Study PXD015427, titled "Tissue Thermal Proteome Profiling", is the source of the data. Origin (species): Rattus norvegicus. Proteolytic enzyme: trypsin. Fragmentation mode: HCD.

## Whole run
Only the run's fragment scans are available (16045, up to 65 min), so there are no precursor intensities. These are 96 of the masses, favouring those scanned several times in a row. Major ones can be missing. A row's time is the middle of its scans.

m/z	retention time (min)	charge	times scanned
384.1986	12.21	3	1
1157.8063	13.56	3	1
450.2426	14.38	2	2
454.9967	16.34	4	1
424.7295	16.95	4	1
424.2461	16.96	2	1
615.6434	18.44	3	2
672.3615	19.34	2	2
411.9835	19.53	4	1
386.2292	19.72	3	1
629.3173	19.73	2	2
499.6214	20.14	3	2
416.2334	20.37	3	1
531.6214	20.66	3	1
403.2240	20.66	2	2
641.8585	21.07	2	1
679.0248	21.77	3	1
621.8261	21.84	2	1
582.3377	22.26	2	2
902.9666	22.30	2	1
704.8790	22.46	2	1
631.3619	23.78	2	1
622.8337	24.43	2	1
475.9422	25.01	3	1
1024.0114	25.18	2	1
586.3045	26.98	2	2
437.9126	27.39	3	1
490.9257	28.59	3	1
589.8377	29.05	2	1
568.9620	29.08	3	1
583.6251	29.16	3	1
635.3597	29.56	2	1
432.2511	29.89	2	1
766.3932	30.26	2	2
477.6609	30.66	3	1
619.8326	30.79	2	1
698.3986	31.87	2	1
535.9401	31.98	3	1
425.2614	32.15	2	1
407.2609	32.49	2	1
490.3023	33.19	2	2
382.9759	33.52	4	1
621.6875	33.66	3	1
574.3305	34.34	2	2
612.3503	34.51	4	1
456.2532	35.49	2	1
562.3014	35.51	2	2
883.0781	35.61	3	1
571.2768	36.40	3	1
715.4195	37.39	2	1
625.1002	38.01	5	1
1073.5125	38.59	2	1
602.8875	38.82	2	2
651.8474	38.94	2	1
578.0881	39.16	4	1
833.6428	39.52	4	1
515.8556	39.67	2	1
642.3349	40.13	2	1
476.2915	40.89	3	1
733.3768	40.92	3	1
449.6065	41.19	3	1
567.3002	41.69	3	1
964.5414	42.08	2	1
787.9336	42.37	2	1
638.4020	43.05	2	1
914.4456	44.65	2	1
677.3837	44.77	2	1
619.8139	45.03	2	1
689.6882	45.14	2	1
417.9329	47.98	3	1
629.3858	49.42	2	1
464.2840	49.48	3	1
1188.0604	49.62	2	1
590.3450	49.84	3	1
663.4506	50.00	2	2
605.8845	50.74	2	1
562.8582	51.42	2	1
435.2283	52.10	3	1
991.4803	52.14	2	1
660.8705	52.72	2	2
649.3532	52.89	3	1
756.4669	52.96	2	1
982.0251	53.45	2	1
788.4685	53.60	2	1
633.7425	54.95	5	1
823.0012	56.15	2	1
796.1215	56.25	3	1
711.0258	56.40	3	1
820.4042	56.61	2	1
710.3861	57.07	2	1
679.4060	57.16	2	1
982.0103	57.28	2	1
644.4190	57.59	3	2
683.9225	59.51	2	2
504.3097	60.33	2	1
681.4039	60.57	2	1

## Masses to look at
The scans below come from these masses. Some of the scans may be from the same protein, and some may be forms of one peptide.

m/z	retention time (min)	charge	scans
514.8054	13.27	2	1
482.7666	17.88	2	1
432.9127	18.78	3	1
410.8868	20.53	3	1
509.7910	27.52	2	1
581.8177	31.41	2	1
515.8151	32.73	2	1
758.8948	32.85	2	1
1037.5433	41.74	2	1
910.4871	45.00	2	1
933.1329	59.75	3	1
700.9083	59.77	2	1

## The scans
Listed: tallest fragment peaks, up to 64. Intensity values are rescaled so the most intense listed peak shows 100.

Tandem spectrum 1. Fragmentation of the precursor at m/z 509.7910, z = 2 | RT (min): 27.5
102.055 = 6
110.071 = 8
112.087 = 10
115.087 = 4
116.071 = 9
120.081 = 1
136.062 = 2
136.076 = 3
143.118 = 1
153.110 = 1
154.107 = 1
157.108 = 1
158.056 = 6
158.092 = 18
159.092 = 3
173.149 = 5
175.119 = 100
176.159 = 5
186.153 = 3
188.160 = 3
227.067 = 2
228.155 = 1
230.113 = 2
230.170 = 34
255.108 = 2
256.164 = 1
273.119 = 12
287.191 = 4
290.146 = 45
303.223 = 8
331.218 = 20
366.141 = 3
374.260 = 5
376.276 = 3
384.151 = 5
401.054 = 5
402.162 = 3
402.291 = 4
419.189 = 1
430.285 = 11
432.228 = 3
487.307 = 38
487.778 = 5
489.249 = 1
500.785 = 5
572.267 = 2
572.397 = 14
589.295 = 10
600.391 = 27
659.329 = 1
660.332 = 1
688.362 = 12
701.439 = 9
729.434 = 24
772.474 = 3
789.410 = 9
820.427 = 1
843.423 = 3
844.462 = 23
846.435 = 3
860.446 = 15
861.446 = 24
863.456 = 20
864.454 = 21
Fragment ions: {"175.119": "y1", "290.146": "y2", "419.189": "y3", "589.295": "y5", "688.362": "y6", "331.218": "b1", "430.285": "b2", "487.307": "b3", "600.391": "b4", "729.434": "b5", "844.462": "b6", "157.108": "y1-H2O", "158.092": "y1-NH3", "273.119": "y2-NH3", "402.162": "y3-NH3", "572.267": "y5-NH3", "303.223": "a1", "402.291": "a2", "572.397": "a4", "701.439": "a5", "500.785": "precursor-H2O^2", "102.055": "imm E", "112.087": "imm R-NH3", "230.170": "tag ion"}
Candidate: (tmt)-TVGLEDR (prob. 98%)

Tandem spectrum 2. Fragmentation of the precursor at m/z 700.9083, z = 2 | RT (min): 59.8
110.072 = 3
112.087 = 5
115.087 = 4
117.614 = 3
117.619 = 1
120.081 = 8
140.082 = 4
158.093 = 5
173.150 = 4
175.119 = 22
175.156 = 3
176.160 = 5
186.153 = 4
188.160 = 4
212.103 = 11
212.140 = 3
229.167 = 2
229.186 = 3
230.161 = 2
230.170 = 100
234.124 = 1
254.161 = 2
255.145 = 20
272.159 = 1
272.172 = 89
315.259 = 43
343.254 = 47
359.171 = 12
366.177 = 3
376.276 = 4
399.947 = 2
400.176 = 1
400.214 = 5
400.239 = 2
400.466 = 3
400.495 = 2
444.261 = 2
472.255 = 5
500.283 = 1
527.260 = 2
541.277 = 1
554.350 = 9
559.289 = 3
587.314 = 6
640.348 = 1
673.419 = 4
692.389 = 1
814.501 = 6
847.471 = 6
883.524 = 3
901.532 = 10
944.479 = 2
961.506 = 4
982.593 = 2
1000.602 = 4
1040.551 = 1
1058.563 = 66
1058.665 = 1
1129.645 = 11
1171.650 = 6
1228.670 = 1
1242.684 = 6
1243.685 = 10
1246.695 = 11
Fragment ions: {"175.119": "y1", "272.172": "y2", "500.283": "y4", "587.314": "y5", "847.471": "y7", "961.506": "y8", "1058.563": "y9", "343.254": "b1", "554.350": "b3", "814.501": "b5", "901.532": "b6", "1000.602": "b7", "1129.645": "b8", "158.093": "y1-NH3", "254.161": "y2-H2O", "255.145": "y2-NH3", "944.479": "y8-NH3", "472.255": "y8-H2O^2", "1040.551": "y9-H2O", "883.524": "b6-H2O", "982.593": "b7-H2O", "315.259": "a1", "692.389": "precursor-NH3^2", "212.103": "internal PN", "359.171": "internal PNF", "559.289": "internal PNFLS", "112.087": "imm R-NH3", "120.081": "imm F", "230.170": "tag ion"}
Candidate: (tmt)-LPNFLSVEPR (prob. 99%)

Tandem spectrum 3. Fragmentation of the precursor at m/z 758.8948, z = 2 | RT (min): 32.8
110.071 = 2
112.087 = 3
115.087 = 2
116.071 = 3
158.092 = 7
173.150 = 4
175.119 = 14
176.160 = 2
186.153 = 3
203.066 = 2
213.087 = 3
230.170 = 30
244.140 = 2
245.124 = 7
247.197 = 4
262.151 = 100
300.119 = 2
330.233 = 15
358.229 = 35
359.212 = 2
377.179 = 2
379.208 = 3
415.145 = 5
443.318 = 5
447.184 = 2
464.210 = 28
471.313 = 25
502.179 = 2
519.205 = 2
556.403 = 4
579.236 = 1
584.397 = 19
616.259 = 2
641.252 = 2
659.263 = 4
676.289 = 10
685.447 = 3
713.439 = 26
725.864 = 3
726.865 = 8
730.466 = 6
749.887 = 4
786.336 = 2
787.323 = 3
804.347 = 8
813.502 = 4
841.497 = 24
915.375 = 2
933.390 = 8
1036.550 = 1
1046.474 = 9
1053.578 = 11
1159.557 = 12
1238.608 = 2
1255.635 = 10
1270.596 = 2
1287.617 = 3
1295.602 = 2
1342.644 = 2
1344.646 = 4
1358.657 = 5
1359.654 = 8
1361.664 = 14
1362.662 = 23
Fragment ions: {"175.119": "y1", "262.151": "y2", "377.179": "y3", "464.210": "y4", "579.236": "y5", "676.289": "y6", "804.347": "y7", "933.390": "y8", "1046.474": "y9", "1159.557": "y10", "358.229": "b1", "471.313": "b2", "584.397": "b3", "713.439": "b4", "841.497": "b5", "1053.578": "b7", "1255.635": "b9", "158.092": "y1-NH3", "244.140": "y2-H2O", "245.124": "y2-NH3", "447.184": "y4-NH3", "659.263": "y6-NH3", "786.336": "y7-H2O", "787.323": "y7-NH3", "915.375": "y8-H2O", "1036.550": "b7-NH3", "1238.608": "b9-NH3", "330.233": "a1", "443.318": "a2", "556.403": "a3", "685.447": "a4", "813.502": "a5", "749.887": "precursor-H2O^2", "203.066": "internal DS", "213.087": "internal PD", "300.119": "internal PDS", "415.145": "internal PDSD", "502.179": "internal PDSDS", "112.087": "imm R-NH3", "230.170": "tag ion"}
Candidate: (tmt)-QLLEQPDSDSR (prob. 99%)

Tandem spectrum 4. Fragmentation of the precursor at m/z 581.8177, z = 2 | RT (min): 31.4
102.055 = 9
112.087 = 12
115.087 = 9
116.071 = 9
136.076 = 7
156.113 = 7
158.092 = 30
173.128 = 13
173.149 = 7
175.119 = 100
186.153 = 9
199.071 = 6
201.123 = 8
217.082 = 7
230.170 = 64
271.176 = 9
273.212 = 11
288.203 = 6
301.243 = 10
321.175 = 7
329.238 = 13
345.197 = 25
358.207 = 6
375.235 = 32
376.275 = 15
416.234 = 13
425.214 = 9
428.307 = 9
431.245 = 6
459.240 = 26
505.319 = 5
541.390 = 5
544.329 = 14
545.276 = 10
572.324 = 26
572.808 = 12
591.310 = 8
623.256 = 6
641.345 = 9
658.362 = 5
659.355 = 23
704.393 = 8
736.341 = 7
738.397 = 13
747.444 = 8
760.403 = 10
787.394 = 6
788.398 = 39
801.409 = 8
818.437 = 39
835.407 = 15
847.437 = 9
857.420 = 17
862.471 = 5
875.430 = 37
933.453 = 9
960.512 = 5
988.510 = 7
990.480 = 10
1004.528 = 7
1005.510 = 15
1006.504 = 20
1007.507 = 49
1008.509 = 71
Fragment ions: {"175.119": "y1", "288.203": "y2", "375.235": "y3", "591.310": "y5", "704.393": "y6", "818.437": "y7", "345.197": "b1", "459.240": "b2", "572.324": "b3", "659.355": "b4", "788.398": "b5", "875.430": "b6", "988.510": "b7", "158.092": "y1-NH3", "271.176": "y2-NH3", "358.207": "y3-NH3", "801.409": "y7-NH3", "641.345": "b4-H2O", "857.420": "b6-H2O", "431.245": "a2", "544.329": "a3", "760.403": "a5", "847.437": "a6", "572.808": "precursor-H2O^2", "173.128": "internal LS-CO", "199.071": "internal SE-H2O", "201.123": "internal LS", "217.082": "internal SE", "102.055": "imm E", "112.087": "imm R-NH3", "230.170": "tag ion"}
Candidate: (tmt)-DNLSESLR (prob. 99%)

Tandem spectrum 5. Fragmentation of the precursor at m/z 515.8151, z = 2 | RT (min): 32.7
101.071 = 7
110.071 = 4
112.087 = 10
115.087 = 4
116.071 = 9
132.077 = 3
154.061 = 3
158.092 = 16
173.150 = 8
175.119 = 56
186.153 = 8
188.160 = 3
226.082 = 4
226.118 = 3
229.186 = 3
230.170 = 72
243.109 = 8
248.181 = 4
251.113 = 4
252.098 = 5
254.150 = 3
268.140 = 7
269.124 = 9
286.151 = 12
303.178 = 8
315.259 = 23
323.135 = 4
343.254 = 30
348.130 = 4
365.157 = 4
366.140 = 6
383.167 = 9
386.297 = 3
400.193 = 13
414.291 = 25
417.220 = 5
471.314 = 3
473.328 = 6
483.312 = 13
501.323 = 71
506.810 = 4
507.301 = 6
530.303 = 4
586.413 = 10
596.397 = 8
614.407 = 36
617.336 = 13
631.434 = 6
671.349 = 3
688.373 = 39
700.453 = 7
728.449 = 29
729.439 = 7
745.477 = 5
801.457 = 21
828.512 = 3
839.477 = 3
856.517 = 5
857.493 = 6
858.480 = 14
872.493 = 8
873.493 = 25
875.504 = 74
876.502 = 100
Fragment ions: {"175.119": "y1", "303.178": "y2", "417.220": "y3", "530.303": "y4", "617.336": "y5", "688.373": "y6", "343.254": "b1", "414.291": "b2", "501.323": "b3", "614.407": "b4", "728.449": "b5", "856.517": "b6", "158.092": "y1-NH3", "286.151": "y2-NH3", "400.193": "y3-NH3", "671.349": "y6-NH3", "483.312": "b3-H2O", "596.397": "b4-H2O", "839.477": "b6-NH3", "315.259": "a1", "386.297": "a2", "473.328": "a3", "586.413": "a4", "700.453": "a5", "828.512": "a6", "506.810": "precursor-H2O^2", "507.301": "precursor-NH3^2", "243.109": "internal NQ", "101.071": "imm Q", "112.087": "imm R-NH3", "230.170": "tag ion"}
Candidate: (tmt)-LASLNQR (prob. 99%)

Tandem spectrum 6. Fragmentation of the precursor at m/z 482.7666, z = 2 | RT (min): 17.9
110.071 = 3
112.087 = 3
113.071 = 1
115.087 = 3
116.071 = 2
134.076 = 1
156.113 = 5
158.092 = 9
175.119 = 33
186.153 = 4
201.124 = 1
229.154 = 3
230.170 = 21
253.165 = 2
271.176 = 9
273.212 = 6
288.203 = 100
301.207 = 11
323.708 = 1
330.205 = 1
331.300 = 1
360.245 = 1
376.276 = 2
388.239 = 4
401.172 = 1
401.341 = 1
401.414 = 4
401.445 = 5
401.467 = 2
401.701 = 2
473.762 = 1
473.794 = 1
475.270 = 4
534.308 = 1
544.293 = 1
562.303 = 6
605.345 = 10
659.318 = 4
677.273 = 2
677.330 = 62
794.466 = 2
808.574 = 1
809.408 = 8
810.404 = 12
Fragment ions: {"175.119": "y1", "288.203": "y2", "301.207": "b1", "388.239": "b2", "475.270": "b3", "562.303": "b4", "677.330": "b5", "158.092": "y1-NH3", "271.176": "y2-NH3", "544.293": "b4-H2O", "659.318": "b5-H2O", "273.212": "a1", "360.245": "a2", "534.308": "a4", "473.762": "precursor-H2O^2", "112.087": "imm R-NH3", "230.170": "tag ion"}
Candidate: (tmt)-ASSSDLR (prob. 85%) or none of these (prob. 15%)

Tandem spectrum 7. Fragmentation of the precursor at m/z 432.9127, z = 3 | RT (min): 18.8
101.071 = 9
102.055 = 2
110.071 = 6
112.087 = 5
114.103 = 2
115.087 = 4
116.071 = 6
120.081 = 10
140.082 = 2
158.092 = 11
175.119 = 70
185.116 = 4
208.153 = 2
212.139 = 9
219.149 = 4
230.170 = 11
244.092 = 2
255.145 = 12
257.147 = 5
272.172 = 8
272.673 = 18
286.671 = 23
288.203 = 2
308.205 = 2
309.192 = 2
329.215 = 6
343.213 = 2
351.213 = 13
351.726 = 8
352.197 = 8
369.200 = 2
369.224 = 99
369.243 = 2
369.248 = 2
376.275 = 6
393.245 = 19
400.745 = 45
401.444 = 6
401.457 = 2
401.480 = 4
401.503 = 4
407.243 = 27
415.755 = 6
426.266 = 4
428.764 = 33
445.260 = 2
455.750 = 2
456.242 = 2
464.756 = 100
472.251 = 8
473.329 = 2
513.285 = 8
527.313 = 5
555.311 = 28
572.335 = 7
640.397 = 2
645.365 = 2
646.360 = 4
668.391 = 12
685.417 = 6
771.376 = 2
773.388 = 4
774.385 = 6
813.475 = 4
Fragment ions: {"175.119": "y1", "272.172": "y2", "369.224": "y3", "185.116": "y3^2", "572.335": "b3", "286.671": "b3^2", "685.417": "b4", "343.213": "b4^2", "813.475": "b5", "407.243": "b5^2", "464.756": "b6^2", "513.285": "b7^2", "158.092": "y1-NH3", "255.145": "y2-NH3", "351.213": "y3-H2O", "352.197": "y3-NH3", "426.266": "b2-NH3", "555.311": "b3-NH3", "668.391": "b4-NH3", "455.750": "b6-H2O^2", "244.092": "internal QD", "101.071": "imm Q", "102.055": "imm E", "112.087": "imm R-NH3", "230.170": "tag ion"}
Candidate: (tmt)-RGELQDPPR (prob. 99%)

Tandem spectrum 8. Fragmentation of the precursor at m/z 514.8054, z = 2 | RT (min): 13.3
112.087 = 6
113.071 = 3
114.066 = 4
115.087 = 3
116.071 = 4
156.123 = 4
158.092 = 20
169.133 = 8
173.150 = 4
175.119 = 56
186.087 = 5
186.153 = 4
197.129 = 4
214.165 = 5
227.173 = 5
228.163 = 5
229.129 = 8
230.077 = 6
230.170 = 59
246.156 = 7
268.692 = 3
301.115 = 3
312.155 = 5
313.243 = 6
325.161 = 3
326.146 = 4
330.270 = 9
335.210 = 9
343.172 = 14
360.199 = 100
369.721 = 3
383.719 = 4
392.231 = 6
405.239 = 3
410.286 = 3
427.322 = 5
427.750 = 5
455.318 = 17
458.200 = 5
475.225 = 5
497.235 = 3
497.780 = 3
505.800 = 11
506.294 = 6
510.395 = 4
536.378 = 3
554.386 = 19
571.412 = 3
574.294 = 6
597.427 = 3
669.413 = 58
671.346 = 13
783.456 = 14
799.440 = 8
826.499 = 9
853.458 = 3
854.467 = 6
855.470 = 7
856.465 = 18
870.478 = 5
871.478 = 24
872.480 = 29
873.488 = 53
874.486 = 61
Fragment ions: {"175.119": "y1", "246.156": "y2", "360.199": "y3", "475.225": "y4", "574.294": "y5", "671.346": "y6", "455.318": "b2", "554.386": "b3", "669.413": "b4", "335.210": "b4^2", "783.456": "b5", "392.231": "b5^2", "427.750": "b6^2", "158.092": "y1-NH3", "229.129": "y2-NH3", "343.172": "y3-NH3", "458.200": "y4-NH3", "536.378": "b3-H2O", "383.719": "b5-NH3^2", "330.270": "a1", "427.322": "a2", "505.800": "precursor-H2O^2", "506.294": "precursor-NH3^2", "169.133": "internal PV-CO", "186.087": "internal NA", "197.129": "internal PV", "230.077": "internal DN", "301.115": "internal DNA", "312.155": "internal PVD", "497.235": "internal PVDNA", "112.087": "imm R-NH3", "230.170": "tag ion"}
Candidate: (tmt)-KPVDNAR (prob. 50%) or K(tmt)PVDNAR (prob. 40%)

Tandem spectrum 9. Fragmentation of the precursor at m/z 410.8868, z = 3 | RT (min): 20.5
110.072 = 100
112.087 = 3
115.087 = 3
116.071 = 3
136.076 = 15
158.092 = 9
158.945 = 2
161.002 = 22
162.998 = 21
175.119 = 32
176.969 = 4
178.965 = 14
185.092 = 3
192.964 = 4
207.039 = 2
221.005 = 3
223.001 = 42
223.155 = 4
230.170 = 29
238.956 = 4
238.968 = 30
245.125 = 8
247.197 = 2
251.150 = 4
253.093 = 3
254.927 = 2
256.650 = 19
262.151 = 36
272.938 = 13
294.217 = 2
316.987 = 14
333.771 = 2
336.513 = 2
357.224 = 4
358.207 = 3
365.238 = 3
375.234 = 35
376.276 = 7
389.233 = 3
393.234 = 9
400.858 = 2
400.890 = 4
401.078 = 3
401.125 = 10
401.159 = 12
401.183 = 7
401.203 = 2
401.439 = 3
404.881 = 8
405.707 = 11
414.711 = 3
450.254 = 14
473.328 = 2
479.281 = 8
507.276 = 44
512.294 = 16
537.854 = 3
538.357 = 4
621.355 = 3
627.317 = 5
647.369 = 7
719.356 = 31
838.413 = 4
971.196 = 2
Fragment ions: {"175.119": "y1", "262.151": "y2", "375.234": "y3", "512.294": "y4", "256.650": "y4^2", "627.317": "y5", "838.413": "y8", "393.234": "b1", "450.254": "b2", "507.276": "b3", "719.356": "b5", "158.092": "y1-NH3", "245.125": "y2-NH3", "357.224": "y3-H2O", "358.207": "y3-NH3", "365.238": "a1", "479.281": "a3", "404.881": "precursor-H2O^3", "223.155": "internal HI-CO", "251.150": "internal HI", "253.093": "internal N(deam)H", "110.072": "imm H", "112.087": "imm R-NH3", "136.076": "imm Y", "230.170": "tag ion"}
Candidate: (tmt)-YGGPN(deam)HISR (prob. 99%)

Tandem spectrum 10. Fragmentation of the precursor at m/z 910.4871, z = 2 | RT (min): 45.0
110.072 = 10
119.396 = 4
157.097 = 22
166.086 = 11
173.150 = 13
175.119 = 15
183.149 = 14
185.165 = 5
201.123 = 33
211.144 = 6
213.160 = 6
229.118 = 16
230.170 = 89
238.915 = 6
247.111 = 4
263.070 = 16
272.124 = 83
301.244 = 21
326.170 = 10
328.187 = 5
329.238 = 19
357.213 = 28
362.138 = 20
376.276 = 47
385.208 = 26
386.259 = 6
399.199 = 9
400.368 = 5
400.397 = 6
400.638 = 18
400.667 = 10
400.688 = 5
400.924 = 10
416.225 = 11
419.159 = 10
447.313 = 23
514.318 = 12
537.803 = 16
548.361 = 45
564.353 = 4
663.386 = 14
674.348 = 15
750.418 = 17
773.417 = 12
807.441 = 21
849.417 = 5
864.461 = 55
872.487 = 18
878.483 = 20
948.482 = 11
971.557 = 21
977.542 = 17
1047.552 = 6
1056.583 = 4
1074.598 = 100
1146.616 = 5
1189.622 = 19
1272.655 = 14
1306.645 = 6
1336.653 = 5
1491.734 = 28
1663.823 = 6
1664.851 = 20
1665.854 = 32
Fragment ions: {"175.119": "y1", "416.225": "y4", "849.417": "y8", "948.482": "y9", "1047.552": "y10", "1146.616": "y11", "1306.645": "y12", "1491.734": "y14", "329.238": "b1", "386.259": "b2", "514.318": "b3", "674.348": "b4", "773.417": "b5", "872.487": "b6", "971.557": "b7", "399.199": "y4-NH3", "301.244": "a1", "230.170": "tag ion"}
Candidate: (tmt)-VGQC(cam)VVVFSQAPSGR (prob. 99%)

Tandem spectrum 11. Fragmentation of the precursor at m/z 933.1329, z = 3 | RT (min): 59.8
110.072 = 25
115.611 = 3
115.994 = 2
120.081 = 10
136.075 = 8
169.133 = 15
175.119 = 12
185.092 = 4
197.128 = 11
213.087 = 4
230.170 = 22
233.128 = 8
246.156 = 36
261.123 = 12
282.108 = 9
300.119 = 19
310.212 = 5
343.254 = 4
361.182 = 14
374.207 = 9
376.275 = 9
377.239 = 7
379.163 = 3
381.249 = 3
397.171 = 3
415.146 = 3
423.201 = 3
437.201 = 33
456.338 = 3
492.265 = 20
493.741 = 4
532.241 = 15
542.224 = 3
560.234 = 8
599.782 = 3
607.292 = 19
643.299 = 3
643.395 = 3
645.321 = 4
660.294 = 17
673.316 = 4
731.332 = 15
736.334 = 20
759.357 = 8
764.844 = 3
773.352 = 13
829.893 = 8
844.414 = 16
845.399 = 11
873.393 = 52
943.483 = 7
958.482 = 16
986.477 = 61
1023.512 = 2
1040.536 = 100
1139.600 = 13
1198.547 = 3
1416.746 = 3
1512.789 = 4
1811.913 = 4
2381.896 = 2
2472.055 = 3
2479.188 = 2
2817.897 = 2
Fragment ions: {"175.119": "y1", "246.156": "y2", "361.182": "y3", "660.294": "y6", "731.332": "y7", "844.414": "y8", "943.483": "y9", "1040.536": "y10", "1139.600": "y11", "1811.913": "y17", "377.239": "b1", "492.265": "b2", "607.292": "b3", "736.334": "b4", "873.393": "b5", "437.201": "b5^2", "986.477": "b6", "493.741": "b6^2", "1198.547": "b8", "599.782": "b8^2", "643.299": "b9^2", "773.352": "b11^2", "829.893": "b12^2", "1023.512": "y10-NH3", "764.844": "b11-NH3^2", "845.399": "a5", "958.482": "a6", "169.133": "internal VP-CO", "185.092": "internal SP", "197.128": "internal VP", "213.087": "internal PD", "233.128": "internal PY-CO", "261.123": "internal PY", "282.108": "internal PDS-H2O", "300.119": "internal PDS", "310.212": "internal LVP", "374.207": "internal PYL", "381.249": "internal PVIA", "397.171": "internal PDSP", "415.146": "internal PSDD", "560.234": "internal PDSPY", "673.316": "internal PDSPYL", "110.072": "imm H", "120.081": "imm F", "136.075": "imm Y", "230.170": "tag ion"}
Candidate: (tmt)-FN(deam)DEHIPDSPYLVPVIAPSDDAR (prob. 99%)

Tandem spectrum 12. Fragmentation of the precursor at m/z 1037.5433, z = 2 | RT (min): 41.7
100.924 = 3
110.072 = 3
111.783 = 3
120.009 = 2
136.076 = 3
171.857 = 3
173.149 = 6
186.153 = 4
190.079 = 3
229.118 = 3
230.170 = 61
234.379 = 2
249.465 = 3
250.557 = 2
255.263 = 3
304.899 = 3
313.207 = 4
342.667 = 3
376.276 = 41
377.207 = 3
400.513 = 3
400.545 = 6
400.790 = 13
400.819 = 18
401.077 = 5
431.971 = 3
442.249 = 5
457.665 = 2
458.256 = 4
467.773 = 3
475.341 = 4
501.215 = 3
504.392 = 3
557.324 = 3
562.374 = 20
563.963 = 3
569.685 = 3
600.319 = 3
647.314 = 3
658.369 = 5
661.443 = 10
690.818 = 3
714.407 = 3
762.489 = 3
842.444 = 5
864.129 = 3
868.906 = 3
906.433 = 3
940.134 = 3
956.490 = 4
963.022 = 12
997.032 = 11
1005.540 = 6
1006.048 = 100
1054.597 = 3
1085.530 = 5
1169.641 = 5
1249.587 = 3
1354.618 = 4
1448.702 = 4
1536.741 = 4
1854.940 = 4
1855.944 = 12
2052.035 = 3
Fragment ions: {"376.276": "y1", "475.341": "y2", "562.374": "y3", "661.443": "y4", "762.489": "y5", "1054.597": "y7", "377.207": "b1", "906.433": "b6", "442.249": "b2-CH4SO", "600.319": "b4-CH4SO", "842.444": "b6-CH4SO", "956.490": "b7-CH4SO", "1085.530": "b8-CH4SO", "1448.702": "b11-CH4SO", "1005.540": "precursor-CH4SO^2", "136.076": "imm Y", "230.170": "tag ion"}
Candidate: (tmt)-M(ox)EGTLENEYTVSVK(tmt) (prob. 99%)

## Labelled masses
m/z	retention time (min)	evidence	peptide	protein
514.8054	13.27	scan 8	(tmt)-KPVDNAR (site uncertain)	Flnb
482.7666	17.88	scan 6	(tmt)-ASSSDLR	Utrn
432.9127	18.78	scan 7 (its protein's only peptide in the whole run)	(tmt)-RGELQDPPR	Sp100 (rests on one peptide)
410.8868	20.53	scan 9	(tmt)-YGGPN(deam)HISR	Flnb
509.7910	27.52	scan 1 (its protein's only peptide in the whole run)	(tmt)-TVGLEDR	Smg6 (rests on one peptide)
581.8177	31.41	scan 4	(tmt)-DNLSESLR	Utrn
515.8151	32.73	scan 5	(tmt)-LASLNQR	Utrn
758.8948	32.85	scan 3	(tmt)-QLLEQPDSDSR	Utrn
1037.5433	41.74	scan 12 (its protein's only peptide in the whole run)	(tmt)-M(ox)EGTLENEYTVSVK(tmt)	Pik3ap1 (rests on one peptide)
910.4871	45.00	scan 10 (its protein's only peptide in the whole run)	(tmt)-VGQC(cam)VVVFSQAPSGR	Fbxo42 (rests on one peptide)
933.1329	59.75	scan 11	(tmt)-FN(deam)DEHIPDSPYLVPVIAPSDDAR	Flnb
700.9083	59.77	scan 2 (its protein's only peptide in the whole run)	(tmt)-LPNFLSVEPR	Leo1 (rests on one peptide)

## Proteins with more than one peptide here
- Scans 3, 4, 5 and 6: 4 peptides of Utrophin (Utrn, G3V7L1). These scans cover residues 2048-2054, 2148-2155, 2284-2290 and 3338-3348 of its 3419 residues.
- Scans 8, 9 and 11: 3 peptides of Filamin B (Flnb, A0A0G2JXT8). These scans cover residues 193-199, 2266-2288 and 2456-2464 of its 2602 residues.